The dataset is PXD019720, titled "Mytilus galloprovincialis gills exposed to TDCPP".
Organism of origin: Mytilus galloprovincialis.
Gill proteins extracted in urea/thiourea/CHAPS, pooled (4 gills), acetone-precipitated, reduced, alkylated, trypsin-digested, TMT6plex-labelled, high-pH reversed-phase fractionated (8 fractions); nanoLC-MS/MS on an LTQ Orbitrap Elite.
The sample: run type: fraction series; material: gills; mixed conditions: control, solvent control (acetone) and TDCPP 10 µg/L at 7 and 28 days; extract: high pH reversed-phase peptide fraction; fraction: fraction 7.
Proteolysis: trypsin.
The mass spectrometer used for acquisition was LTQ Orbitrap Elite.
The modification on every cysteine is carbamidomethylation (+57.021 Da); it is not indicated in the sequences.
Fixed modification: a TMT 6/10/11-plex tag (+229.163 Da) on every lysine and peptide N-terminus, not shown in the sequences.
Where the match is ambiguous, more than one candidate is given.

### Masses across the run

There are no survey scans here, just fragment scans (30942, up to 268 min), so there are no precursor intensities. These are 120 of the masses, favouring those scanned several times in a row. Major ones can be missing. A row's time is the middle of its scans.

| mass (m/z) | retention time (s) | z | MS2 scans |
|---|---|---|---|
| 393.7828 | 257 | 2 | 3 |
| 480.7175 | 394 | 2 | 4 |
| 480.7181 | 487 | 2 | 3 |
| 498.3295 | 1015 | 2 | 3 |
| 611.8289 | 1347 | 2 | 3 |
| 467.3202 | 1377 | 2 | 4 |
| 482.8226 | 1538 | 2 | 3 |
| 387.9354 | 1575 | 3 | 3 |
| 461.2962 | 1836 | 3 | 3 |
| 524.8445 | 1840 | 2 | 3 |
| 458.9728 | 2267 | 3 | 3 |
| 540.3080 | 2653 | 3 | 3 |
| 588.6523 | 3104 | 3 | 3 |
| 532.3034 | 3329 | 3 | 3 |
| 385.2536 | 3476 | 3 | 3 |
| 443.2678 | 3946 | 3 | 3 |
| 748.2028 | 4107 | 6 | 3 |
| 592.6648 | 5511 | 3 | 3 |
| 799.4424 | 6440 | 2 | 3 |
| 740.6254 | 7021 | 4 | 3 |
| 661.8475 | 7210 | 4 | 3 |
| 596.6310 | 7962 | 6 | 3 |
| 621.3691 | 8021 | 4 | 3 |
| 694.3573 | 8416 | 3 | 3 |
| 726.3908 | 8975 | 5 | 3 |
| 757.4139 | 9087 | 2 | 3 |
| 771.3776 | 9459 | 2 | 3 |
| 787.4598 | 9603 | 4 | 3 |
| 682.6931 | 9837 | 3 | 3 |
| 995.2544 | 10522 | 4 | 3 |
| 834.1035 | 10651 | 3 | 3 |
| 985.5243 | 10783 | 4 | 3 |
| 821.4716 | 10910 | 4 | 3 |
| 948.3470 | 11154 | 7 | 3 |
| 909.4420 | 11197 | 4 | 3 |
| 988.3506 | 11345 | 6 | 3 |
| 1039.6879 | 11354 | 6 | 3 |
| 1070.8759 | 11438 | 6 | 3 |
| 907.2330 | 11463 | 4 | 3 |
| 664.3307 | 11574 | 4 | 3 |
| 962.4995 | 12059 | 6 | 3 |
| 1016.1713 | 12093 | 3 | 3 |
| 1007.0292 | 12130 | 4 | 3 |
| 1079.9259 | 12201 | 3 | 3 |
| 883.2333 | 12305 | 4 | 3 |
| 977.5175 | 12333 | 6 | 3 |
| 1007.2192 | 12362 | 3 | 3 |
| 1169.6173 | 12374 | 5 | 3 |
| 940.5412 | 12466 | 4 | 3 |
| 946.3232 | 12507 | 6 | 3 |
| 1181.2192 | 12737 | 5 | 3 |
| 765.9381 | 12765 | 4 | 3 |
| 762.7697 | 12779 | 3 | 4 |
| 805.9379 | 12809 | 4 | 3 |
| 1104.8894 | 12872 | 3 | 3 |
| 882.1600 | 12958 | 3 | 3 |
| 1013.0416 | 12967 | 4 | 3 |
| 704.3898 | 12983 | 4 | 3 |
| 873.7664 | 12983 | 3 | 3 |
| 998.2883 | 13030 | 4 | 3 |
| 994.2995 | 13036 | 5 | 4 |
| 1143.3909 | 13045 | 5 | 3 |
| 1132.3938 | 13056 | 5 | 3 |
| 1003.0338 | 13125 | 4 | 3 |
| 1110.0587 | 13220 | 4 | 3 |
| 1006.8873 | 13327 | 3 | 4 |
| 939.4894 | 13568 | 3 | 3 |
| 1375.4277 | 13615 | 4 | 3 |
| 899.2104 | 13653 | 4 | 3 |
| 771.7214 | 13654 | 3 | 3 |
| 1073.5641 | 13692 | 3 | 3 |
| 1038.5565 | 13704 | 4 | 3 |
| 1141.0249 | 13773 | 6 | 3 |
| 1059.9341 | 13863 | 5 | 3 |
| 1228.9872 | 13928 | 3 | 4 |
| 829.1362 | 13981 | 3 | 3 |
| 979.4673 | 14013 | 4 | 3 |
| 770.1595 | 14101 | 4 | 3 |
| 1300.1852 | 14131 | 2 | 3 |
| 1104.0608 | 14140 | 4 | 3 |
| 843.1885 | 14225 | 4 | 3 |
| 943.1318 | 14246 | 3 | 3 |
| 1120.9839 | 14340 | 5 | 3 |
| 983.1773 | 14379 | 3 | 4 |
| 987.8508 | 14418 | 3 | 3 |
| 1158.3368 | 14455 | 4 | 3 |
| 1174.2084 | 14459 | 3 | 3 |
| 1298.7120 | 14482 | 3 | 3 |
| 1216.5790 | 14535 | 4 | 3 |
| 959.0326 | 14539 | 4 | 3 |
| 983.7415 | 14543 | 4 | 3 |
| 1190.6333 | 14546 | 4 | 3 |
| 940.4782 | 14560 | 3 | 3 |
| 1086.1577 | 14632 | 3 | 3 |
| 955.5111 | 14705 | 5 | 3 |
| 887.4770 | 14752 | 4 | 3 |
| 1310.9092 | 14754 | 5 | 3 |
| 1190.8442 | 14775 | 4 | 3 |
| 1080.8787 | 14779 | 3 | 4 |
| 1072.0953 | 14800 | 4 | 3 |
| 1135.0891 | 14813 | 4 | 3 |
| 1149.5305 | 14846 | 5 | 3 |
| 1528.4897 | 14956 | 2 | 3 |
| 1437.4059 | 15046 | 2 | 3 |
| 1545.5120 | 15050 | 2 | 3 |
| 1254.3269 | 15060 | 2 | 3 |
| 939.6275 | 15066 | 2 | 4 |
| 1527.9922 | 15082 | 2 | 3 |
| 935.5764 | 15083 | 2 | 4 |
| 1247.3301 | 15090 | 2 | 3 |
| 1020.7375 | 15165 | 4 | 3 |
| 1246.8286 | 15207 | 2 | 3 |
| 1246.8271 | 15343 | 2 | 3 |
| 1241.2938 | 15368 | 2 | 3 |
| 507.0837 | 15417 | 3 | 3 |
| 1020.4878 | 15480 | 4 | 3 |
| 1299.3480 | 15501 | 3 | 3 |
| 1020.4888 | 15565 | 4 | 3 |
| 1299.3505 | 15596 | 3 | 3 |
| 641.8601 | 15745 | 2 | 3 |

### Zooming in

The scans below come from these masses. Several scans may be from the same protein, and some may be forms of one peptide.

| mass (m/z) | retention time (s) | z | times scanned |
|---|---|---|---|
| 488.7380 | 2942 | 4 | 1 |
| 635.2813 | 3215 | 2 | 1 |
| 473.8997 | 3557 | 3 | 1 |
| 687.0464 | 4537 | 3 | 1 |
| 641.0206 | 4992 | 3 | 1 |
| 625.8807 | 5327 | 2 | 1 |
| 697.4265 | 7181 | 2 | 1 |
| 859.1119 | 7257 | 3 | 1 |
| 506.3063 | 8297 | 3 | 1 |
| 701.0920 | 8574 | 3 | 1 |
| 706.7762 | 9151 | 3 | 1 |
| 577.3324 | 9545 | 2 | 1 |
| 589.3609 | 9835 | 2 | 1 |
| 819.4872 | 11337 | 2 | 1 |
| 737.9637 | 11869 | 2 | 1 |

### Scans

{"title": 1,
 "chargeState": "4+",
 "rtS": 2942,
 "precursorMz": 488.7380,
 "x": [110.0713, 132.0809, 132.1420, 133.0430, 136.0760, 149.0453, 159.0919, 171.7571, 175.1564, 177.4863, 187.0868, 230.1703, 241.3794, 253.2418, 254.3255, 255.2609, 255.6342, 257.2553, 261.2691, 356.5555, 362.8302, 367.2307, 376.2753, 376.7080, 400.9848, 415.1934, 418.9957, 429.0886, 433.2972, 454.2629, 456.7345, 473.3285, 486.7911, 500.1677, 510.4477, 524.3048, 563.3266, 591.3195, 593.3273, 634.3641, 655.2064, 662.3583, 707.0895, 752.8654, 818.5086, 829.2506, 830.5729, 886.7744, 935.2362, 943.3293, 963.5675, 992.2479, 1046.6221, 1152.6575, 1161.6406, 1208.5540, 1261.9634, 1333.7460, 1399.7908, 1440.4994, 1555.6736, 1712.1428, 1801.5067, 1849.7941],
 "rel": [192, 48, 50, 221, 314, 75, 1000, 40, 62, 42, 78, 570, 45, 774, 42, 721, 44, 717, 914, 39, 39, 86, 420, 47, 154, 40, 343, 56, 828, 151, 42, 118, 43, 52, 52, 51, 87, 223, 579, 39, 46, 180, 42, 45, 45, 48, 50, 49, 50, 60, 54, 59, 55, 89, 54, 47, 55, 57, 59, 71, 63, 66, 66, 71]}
What each peak is:
y1 +K	376.28
y2 +G	433.30
y3 +C	593.33
b1 +H	367.23
b2 +S	454.26
b3 +H	591.32
b4 +A	662.36
a3	563.33
a4	634.36
immonium H	110.07
immonium C(cam)	133.04
immonium Y	136.08
immonium W	159.09
whole tag	230.17
Proposed sequence: HSHACTSYWCGK
Confidence in the match: 99%
Source protein: Myticin A protein (MGAL_10B094620, A0A8B6EGG6)

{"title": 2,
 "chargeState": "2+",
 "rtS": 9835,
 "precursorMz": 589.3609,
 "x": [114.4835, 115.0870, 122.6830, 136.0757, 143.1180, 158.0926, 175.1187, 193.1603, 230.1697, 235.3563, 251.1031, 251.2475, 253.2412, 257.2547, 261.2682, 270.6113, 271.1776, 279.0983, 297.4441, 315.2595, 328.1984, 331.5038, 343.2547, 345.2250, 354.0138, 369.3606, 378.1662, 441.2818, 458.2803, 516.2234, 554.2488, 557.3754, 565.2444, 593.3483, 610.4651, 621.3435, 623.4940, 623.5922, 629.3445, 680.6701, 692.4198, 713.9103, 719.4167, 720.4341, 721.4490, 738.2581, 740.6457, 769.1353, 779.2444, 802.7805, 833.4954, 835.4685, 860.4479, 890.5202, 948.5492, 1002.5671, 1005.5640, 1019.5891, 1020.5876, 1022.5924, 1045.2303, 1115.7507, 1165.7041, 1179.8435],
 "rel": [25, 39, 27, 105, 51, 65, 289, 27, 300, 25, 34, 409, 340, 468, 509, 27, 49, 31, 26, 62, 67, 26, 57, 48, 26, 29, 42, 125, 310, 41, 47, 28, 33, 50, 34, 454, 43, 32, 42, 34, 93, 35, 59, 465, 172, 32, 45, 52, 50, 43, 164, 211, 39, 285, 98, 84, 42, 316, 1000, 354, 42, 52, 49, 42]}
What each peak is:
y1 +R	175.12
y3 +GL	345.23
y5 +VL	557.38
y6 +Y	720.43
y7 +D	835.47
b1 +L	343.25
b2 +D	458.28
b3 +Y	621.34
b5 +VL	833.50
b6 +G	890.52
y1-NH3	158.09
y2-NH3	271.18
y3-NH3	328.20
y4-NH3	441.28
a1	315.26
a3	593.35
DYV internal	378.17
immonium Y	136.08
whole tag	230.17
Proposed sequence: LDYVLGLR
Confidence in the match: 99%
Source protein: Small ribosomal subunit protein uS4 (MGAL_10B044863, A0A8B6H5I1)

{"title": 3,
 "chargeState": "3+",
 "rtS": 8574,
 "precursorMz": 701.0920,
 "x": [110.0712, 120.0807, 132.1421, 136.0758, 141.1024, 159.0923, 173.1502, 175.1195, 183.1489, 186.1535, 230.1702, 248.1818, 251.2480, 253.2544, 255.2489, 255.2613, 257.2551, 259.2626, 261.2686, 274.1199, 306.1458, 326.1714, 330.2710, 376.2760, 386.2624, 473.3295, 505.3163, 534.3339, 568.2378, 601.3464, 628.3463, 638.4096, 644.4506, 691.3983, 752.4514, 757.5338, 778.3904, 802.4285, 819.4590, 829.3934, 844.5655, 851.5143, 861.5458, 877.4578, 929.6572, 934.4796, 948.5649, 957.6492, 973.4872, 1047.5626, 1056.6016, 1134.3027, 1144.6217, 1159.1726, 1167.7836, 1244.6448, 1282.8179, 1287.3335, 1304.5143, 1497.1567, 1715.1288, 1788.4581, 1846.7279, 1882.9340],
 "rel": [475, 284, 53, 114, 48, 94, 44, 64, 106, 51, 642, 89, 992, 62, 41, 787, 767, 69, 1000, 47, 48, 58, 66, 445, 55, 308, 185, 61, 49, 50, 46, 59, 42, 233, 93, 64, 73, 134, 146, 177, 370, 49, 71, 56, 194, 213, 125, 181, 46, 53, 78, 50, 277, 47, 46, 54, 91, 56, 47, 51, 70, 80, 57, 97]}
What each peak is:
y1 +K	376.28
y2 +E	505.32
y3 +W	691.40
y4 +Q	819.46
y5 +D	934.48
y6 +L	1047.56
y7 +P	1144.62
b2 +KG	644.45
b3 +I	757.53
b4 +S	844.57
b5 +L	957.65
b7 +PL	1167.78
b8 +D	1282.82
y4-NH3	802.43
a5	929.66
PLD internal	326.17
immonium W	159.09
whole tag	230.17
Proposed sequence: KGISLPLDQWEK
Confidence in the match: 99%
Source protein: Transcriptional coactivator p15 (PC4) C-terminal domain-containing protein (MGAL_10B093231, A0A8B6C4L7)

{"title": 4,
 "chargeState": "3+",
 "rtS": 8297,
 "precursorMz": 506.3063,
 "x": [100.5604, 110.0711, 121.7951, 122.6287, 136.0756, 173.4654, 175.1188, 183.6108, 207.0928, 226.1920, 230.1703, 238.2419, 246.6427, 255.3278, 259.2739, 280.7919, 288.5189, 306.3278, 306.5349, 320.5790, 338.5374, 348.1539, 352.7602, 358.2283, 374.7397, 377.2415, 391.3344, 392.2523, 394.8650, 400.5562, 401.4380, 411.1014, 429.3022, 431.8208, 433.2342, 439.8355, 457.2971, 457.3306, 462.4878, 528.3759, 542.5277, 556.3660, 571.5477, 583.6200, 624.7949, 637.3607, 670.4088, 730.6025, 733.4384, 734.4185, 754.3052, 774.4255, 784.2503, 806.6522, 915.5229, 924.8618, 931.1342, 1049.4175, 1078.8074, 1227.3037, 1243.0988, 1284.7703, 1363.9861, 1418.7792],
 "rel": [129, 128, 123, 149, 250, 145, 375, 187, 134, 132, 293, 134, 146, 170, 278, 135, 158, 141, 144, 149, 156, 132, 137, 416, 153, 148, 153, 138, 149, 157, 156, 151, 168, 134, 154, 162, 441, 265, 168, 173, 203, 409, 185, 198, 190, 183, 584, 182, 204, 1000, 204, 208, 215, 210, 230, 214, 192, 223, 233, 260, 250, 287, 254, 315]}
What each peak is:
y1 +R	175.12
y5	637.36
y6 +P	734.42
b1 +Q	358.23
b2 +V	457.30
b3 +V	556.37
b4 +N	670.41
a2	429.30
a3	528.38
PSY internal	348.15
immonium Y	136.08
whole tag	230.17
Proposed sequence: QVVNIPSYIVR
Confidence in the match: 99%
Source protein: Small ribosomal subunit protein uS4 (MGAL_10B044863, A0A8B6H5I1)

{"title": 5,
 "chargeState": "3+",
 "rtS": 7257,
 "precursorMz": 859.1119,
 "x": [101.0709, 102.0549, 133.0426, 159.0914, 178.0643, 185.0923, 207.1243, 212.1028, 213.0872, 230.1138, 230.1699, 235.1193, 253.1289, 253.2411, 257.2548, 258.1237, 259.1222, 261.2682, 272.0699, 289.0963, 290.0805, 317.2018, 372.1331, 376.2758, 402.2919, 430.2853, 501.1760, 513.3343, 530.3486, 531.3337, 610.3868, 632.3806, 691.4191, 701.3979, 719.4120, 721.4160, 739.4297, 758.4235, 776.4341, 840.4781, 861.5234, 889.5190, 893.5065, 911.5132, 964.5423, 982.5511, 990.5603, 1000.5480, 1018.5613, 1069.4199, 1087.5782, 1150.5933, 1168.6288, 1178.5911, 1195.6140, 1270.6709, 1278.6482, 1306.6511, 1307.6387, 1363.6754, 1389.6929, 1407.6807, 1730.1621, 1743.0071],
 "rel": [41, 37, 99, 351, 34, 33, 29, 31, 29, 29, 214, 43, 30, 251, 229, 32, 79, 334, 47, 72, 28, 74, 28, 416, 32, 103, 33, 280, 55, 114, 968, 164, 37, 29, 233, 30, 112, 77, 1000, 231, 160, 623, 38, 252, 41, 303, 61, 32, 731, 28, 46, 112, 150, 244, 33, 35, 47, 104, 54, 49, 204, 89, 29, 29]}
What each peak is:
y1 +K	376.28
y2 +H	513.33
y3 +P	610.39
y4 +E	739.43
y5 +T	840.48
y6 +A	911.51
y7 +A	982.55
y8 +W	1168.63
b1 +S	317.20
b2 +I	430.29
b3 +T	531.33
b4 +T	632.38
b5 +S	719.41
b6 +G	776.43
b7 +I	889.52
b8 +E	1018.56
b9 +C	1178.59
b10 +Q	1306.65
y4-H2O	721.42
y6-H2O	893.51
y7-H2O	964.54
b5-H2O	701.40
b6-H2O	758.42
b8-H2O	1000.55
b11-H2O	1389.69
a2	402.29
a5	691.42
a7	861.52
a8	990.56
a9	1150.59
a10	1278.65
PH-CO internal	207.12
QT-H2O internal	212.10
QT internal	230.11
PH internal	235.12
WA internal	258.12
EC-H2O internal	272.07
CQ internal	289.10
EC internal	290.08
immonium Q	101.07
immonium E	102.05
immonium C(cam)	133.04
immonium W	159.09
whole tag	230.17
Proposed sequence: SITTSGIECQTWAATEPHK
Confidence in the match: 99%
Source protein: Uncharacterized protein (MGAL_10B020862, A0A8B6ERS9)

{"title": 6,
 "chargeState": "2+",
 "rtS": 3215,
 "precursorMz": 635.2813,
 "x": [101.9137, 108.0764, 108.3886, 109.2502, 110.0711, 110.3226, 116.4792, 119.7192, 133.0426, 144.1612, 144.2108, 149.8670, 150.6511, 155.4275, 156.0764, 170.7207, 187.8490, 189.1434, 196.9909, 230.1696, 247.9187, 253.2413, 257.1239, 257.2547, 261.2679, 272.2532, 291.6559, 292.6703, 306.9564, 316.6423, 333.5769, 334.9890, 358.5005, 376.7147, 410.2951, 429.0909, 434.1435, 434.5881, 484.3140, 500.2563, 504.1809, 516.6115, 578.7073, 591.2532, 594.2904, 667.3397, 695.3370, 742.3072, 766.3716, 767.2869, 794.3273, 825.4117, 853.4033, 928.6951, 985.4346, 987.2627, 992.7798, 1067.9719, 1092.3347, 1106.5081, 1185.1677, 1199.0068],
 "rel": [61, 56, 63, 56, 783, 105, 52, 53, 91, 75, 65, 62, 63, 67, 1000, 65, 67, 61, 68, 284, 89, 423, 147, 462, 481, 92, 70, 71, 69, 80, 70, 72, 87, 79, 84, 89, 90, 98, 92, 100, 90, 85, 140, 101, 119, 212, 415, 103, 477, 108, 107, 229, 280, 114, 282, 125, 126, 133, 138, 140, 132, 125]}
What each peak is:
y1 +H	156.08
y2 +T	257.12
y4 +SC	504.18
b3 +FCG	594.29
b4 +T	695.34
b5 +A	766.37
b6 +S	853.40
a4	667.34
a6	825.41
immonium H	110.07
immonium C(cam)	133.04
whole tag	230.17
Proposed sequence: FCGTASCTH
Confidence in the match: 99%
Source protein: Myticin A protein (MGAL_10B094620, A0A8B6EGG6)

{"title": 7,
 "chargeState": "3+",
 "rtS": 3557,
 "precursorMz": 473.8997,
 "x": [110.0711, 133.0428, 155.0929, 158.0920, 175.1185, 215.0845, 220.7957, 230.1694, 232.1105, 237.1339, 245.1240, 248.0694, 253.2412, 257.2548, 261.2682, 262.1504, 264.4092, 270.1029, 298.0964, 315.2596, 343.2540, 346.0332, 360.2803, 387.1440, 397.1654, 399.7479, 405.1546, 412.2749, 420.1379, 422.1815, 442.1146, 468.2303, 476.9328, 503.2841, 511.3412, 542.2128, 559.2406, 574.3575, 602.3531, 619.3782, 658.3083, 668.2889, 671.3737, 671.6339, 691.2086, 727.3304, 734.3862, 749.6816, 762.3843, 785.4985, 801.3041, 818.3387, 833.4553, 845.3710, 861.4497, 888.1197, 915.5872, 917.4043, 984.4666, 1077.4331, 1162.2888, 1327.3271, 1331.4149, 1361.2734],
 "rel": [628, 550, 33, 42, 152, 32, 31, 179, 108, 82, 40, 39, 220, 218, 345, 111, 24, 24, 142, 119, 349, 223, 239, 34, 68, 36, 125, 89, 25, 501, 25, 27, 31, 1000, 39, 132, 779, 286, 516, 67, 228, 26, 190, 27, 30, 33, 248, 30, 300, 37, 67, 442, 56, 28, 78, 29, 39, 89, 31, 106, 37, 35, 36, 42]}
What each peak is:
y1 +R	175.12
y2 +S	262.15
y3 +C	422.18
y4 +H	559.24
y5 +V	658.31
y6 +C	818.34
y7 +V	917.40
y8 +C	1077.43
b1 +L	343.25
b2 +C	503.28
b3 +V	602.35
b4 +C	762.38
b5 +V	861.45
y1-NH3	158.09
y2-NH3	245.12
y3-NH3	405.15
y4-NH3	542.21
a1	315.26
a3	574.36
a4	734.39
a5	833.46
VH internal	237.13
CS internal	248.07
HC-CO internal	270.10
HC internal	298.10
CVH internal	397.17
CVC internal	420.14
immonium H	110.07
immonium C(cam)	133.04
whole tag	230.17
Proposed sequence: LCVCVHCSR
Confidence in the match: 99%
Source protein: Myticin A protein (MGAL_10B094620, A0A8B6EGG6)

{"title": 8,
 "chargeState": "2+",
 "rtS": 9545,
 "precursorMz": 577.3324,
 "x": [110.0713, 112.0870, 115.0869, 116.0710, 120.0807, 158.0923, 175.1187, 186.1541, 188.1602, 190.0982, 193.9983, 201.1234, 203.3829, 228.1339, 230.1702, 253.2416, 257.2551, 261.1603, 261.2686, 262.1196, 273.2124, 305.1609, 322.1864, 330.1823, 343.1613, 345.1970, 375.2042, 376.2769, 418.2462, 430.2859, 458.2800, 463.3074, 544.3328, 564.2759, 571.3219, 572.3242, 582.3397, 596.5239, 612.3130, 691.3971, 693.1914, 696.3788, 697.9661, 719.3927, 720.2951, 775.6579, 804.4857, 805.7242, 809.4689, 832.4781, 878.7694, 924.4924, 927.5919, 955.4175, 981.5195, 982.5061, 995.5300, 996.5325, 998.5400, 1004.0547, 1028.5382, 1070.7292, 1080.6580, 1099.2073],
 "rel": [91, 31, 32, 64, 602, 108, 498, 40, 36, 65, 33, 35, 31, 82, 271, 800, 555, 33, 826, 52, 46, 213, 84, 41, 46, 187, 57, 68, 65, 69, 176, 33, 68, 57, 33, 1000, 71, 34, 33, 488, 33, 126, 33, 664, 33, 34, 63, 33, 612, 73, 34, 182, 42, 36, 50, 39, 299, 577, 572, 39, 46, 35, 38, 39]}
What each peak is:
y1 +R	175.12
y2 +F	322.19
y4 +FI	582.34
y5 +N	696.38
y6 +L	809.47
b1 +D	345.20
b2 +L	458.28
b3 +N	572.32
b4 +F	719.39
b5 +I	832.48
y1-NH3	158.09
y2-NH3	305.16
y3-NH3	418.25
a2	430.29
a3	544.33
a4	691.40
a5	804.49
LN internal	228.13
FI internal	261.16
NF internal	262.12
LNF internal	375.20
immonium R-NH3	112.09
immonium F	120.08
whole tag	230.17
Proposed sequence: DLNFIFR
Confidence in the match: 99%
Source protein: UDP-glucuronosyltransferase (MGAL_10B065556, A0A8B6BL29)

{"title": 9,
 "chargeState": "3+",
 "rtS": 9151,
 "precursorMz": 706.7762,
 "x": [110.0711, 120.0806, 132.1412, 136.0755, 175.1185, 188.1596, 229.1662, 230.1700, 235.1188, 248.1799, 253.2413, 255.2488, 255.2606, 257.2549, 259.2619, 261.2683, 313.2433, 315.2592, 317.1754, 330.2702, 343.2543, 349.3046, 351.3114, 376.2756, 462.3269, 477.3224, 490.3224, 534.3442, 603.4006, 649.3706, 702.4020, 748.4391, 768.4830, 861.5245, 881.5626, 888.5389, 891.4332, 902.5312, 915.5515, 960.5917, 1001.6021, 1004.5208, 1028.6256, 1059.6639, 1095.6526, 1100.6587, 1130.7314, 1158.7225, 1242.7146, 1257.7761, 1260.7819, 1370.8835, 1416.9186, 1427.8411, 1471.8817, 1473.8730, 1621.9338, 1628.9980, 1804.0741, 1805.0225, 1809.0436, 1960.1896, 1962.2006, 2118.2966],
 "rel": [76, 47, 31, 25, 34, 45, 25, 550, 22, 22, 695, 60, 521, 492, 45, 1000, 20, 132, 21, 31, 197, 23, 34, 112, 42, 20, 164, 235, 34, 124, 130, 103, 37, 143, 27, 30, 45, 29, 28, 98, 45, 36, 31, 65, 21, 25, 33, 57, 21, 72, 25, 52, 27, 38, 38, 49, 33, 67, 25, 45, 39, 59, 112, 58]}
What each peak is:
y1 +K	376.28
y2 +T	477.32
y3 +G	534.34
y4 +D	649.37
y5 +V	748.44
y6 +L	861.52
y7 +V	960.59
y9 +KV	1416.92
y11 +PD	1629.00
y12^2+ +F	888.54
b1 +L	343.25
b2 +F	490.32
b4 +PD	702.40
b5 +K	1059.66
b6 +V	1158.72
b8 +VL	1370.88
a1	315.26
a2	462.33
a6	1130.73
PDKVV internal	768.48
PDKVVL internal	881.56
immonium F	120.08
whole tag	230.17
Proposed sequence: LFPDKVVLVDGTK
Confidence in the match: 99%
Source protein: a variant or close relative of Uncharacterized protein (MGAL_10B020862, A0A8B6ERS9)

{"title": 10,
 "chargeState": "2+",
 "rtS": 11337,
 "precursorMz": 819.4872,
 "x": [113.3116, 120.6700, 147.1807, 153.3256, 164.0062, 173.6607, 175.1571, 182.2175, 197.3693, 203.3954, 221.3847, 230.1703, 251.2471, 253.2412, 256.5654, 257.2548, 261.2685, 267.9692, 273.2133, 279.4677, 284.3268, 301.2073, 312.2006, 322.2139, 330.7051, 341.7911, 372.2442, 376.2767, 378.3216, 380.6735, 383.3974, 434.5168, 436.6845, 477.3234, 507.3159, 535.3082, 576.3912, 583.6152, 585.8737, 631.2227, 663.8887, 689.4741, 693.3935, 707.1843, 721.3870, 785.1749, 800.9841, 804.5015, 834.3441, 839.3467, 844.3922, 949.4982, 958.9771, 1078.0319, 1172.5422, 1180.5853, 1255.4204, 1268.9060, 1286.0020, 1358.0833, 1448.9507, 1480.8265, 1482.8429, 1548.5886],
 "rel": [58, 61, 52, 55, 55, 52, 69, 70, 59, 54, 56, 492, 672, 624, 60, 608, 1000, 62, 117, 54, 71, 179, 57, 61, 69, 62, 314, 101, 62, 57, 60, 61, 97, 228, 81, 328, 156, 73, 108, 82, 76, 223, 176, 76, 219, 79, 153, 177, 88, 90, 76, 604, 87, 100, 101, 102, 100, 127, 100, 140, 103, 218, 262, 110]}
What each peak is:
y1 +K	376.28
y2 +T	477.32
y3 +V	576.39
y4 +L	689.47
y5 +D	804.50
b1 +A	301.21
b2 +A	372.24
b3 +Y	535.31
b4 +W	721.39
b6 +ID	949.50
a1	273.21
a3	507.32
a4	693.39
whole tag	230.17
Proposed sequence: AAYWIDLVTK
Confidence in the match: 99%
Source protein: UDP-glucuronosyltransferase (MGAL_10B065556, A0A8B6BL29)

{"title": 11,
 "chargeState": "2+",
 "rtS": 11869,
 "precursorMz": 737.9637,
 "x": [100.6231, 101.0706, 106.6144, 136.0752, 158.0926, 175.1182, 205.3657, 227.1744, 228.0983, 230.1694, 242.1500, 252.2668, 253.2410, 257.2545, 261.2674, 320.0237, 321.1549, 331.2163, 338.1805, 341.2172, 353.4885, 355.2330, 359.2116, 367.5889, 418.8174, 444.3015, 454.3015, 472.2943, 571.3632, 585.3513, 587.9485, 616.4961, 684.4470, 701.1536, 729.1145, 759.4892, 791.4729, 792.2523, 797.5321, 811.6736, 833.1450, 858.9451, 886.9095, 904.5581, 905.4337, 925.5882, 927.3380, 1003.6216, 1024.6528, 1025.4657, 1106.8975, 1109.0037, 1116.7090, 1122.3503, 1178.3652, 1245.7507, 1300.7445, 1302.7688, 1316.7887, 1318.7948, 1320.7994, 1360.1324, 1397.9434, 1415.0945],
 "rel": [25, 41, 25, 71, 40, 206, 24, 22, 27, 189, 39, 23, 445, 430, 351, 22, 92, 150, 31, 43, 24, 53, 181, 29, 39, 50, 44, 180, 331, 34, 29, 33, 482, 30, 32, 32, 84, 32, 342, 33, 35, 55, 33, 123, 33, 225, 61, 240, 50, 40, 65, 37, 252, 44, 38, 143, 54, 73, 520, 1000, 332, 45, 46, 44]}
What each peak is:
y1 +R	175.12
y2 +Y	338.18
y6	791.47
y7 +L	904.56
y8 +V	1003.62
y9 +L	1116.71
b1 +E	359.21
b2 +L	472.29
b3 +V	571.36
b4 +L	684.45
b5 +L	797.53
b6 +Q	925.59
b7 +V	1024.65
y1-NH3	158.09
y2-NH3	321.15
a1	331.22
a2	444.30
LQV internal	341.22
LLQ internal	355.23
VLLQ internal	454.30
immonium Q	101.07
immonium Y	136.08
whole tag	230.17
Proposed sequence: ELVLLQVLYR
Confidence in the match: 99%
Source protein: acid phosphatase (MGAL_10B082064, A0A8B6FCM2)

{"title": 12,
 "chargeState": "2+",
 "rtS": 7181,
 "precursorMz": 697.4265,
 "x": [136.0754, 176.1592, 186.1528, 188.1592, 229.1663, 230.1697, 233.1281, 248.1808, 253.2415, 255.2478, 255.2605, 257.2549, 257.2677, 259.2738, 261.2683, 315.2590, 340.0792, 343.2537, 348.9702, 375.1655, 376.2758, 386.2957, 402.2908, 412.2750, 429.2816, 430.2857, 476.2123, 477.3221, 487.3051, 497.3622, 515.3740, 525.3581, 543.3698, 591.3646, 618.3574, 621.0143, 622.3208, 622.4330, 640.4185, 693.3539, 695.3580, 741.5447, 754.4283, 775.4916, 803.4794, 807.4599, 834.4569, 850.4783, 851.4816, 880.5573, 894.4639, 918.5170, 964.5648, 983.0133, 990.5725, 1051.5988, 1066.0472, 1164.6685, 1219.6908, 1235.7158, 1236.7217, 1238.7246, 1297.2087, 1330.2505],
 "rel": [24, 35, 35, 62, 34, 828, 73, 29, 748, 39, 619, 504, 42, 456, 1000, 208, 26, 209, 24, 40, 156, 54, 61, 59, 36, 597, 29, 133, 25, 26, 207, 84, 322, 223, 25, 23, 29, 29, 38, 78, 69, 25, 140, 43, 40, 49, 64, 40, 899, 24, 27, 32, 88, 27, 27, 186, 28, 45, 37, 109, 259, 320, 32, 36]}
What each peak is:
y1 +K	376.28
y2 +T	477.32
y3 +N	591.36
y4 +Y	754.43
y5 +P	851.48
y6 +L	964.56
y7 +S	1051.60
b1 +I	343.25
b2 +S	430.29
b3 +L	543.37
b4 +P	640.42
b5 +Y	803.48
y5-NH3	834.46
b2-H2O	412.28
b3-H2O	525.36
a1	315.26
a2	402.29
a3	515.37
a5	775.49
PYN internal	375.17
PYNT internal	476.21
immonium Y	136.08
whole tag	230.17
Proposed sequence: ISLPYNTK
Confidence in the match: 99%
Source protein: Uncharacterized protein (MGAL_10B020862, A0A8B6ERS9)

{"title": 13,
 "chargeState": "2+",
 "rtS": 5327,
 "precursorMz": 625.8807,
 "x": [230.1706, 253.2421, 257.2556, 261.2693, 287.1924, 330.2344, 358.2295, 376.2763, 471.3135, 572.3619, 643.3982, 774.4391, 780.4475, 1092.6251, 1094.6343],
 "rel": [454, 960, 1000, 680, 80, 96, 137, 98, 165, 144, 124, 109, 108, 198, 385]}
What each peak is:
y1 +K	376.28
y5	780.45
b1 +G	287.19
b2 +A	358.23
b3 +I	471.31
b4 +T	572.36
b5 +A	643.40
b6 +M	774.44
a2	330.23
whole tag	230.17
Proposed sequence: GAITAMTK
Confidence in the match: 99%
Source protein: 17-beta-hydroxysteroid dehydrogenase 14 (MGAL_10B082407, A0A8B6G2R8)

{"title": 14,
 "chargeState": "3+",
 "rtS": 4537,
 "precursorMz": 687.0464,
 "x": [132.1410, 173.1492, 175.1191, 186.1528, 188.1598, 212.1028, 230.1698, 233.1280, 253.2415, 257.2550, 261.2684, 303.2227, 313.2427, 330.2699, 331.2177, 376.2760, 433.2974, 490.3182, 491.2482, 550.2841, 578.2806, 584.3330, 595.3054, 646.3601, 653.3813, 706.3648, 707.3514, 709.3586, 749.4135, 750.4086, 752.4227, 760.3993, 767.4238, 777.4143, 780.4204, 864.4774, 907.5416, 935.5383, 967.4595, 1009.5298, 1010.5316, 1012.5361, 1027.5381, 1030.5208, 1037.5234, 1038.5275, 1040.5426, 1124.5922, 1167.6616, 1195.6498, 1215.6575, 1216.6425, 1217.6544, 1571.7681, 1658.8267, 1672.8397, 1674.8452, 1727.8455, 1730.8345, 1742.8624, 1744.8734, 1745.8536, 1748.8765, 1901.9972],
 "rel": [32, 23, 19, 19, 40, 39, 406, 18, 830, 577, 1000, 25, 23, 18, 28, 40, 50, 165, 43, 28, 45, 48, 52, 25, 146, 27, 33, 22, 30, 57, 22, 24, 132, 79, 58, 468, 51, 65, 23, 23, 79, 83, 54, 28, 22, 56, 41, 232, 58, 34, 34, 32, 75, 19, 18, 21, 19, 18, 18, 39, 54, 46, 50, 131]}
What each peak is:
y1 +K	376.28
y2 +G	433.30
y3 +G	490.32
y4 +Y	653.38
y5 +N	767.42
y6 +P	864.48
y7 +Y	1027.54
y8 +P	1124.59
b1 +T	331.22
b2 +C	491.25
b3 +S	578.28
b4 +K	935.54
b6 +PY	1195.65
a1	303.22
a3	550.28
a4	907.54
a6	1167.66
whole tag	230.17
Proposed sequence: TCSKPYPNYGGK
Confidence in the match: 99%
Source protein: Uncharacterized protein (MGAL_10B020862, A0A8B6ERS9)

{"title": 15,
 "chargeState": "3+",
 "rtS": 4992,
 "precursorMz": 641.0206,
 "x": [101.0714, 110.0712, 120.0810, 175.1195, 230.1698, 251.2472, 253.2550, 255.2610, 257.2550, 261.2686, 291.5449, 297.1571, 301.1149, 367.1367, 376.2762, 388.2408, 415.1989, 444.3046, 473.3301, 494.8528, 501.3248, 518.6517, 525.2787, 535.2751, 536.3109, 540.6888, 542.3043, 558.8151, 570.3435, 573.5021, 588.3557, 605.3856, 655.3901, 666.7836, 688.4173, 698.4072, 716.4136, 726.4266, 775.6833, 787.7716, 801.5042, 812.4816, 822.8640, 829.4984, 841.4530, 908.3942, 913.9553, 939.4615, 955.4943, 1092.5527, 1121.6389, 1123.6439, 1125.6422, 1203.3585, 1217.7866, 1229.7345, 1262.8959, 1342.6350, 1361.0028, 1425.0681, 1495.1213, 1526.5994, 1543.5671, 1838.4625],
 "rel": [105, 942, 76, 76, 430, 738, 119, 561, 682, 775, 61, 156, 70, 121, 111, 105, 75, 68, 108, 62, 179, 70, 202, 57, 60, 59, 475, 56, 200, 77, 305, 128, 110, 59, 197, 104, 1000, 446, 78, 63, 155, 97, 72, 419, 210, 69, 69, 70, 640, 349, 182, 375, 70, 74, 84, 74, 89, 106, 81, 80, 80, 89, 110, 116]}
What each peak is:
y1 +R	175.12
y5	542.30
y6 +L	655.39
y7 +A	726.43
y8 +D	841.45
y9 +N	955.49
y10 +H	1092.55
b2 +GT	388.24
b3 +L	501.32
b4 +S	588.36
b5 +Q	716.41
b6 +I	829.50
y5-NH3	525.28
b4-H2O	570.34
b5-H2O	698.41
a3	473.33
a5	688.42
a6	801.50
PAQ internal	297.16
NDA internal	301.11
HND internal	367.14
immonium Q	101.07
immonium H	110.07
whole tag	230.17
Proposed sequence: GTLSQIHNDALPAQAR
Confidence in the match: 99%
Source protein: Mediator of RNA polymerase II transcription subunit 24 (MGAL_10B061682, A0A8B6EFX6)

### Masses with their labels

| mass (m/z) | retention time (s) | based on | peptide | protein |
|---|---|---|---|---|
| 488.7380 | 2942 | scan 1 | HSHACTSYWCGK | Myticin A protein (A0A8B6EGG6) |
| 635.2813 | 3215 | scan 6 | FCGTASCTH | Myticin A protein (A0A8B6EGG6) |
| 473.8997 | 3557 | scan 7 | LCVCVHCSR | Myticin A protein (A0A8B6EGG6) |
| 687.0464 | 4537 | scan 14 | TCSKPYPNYGGK | Uncharacterized protein (A0A8B6ERS9) |
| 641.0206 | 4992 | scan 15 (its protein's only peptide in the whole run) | GTLSQIHNDALPAQAR | Mediator of RNA polymerase II transcription subunit 24 (A0A8B6EFX6) (rests on one peptide) |
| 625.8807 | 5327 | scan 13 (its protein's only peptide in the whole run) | GAITAMTK | 17-beta-hydroxysteroid dehydrogenase 14 (A0A8B6G2R8) (rests on one peptide) |
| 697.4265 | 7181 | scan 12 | ISLPYNTK | Uncharacterized protein (A0A8B6ERS9) |
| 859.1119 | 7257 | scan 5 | SITTSGIECQTWAATEPHK | Uncharacterized protein (A0A8B6ERS9) |
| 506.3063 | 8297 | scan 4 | QVVNIPSYIVR | Small ribosomal subunit protein uS4 (A0A8B6H5I1) |
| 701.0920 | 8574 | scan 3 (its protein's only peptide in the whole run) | KGISLPLDQWEK | Transcriptional coactivator p15 (PC4) C-terminal domain-containing protein (A0A8B6C4L7) (rests on one peptide) |
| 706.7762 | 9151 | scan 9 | LFPDKVVLVDGTK | a variant or close relative of Uncharacterized protein (A0A8B6ERS9) |
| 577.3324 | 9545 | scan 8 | DLNFIFR | UDP-glucuronosyltransferase (A0A8B6BL29) |
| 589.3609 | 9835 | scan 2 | LDYVLGLR | Small ribosomal subunit protein uS4 (A0A8B6H5I1) |
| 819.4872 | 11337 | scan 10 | AAYWIDLVTK | UDP-glucuronosyltransferase (A0A8B6BL29) |
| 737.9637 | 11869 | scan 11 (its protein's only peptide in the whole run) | ELVLLQVLYR | acid phosphatase (A0A8B6FCM2) (rests on one peptide) |

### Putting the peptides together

- Scans 1, 6 and 7: 3 peptides of Myticin A protein (MGAL_10B094620, A0A8B6EGG6). These scans cover residues 21-41 and 52-60 of its 96 residues.
- Scans 2 and 4: 2 peptides of Small ribosomal subunit protein uS4 (MGAL_10B044863, A0A8B6H5I1). These scans cover residues 93-100 and 139-149 of its 190 residues.
- Scans 5, 9, 12 and 14: 4 peptides of Uncharacterized protein (MGAL_10B020862, A0A8B6ERS9) or of its close relatives.
- Scans 8 and 10: 2 peptides of UDP-glucuronosyltransferase (MGAL_10B065556, A0A8B6BL29). These scans cover residues 319-325 and 445-454 of its 514 residues.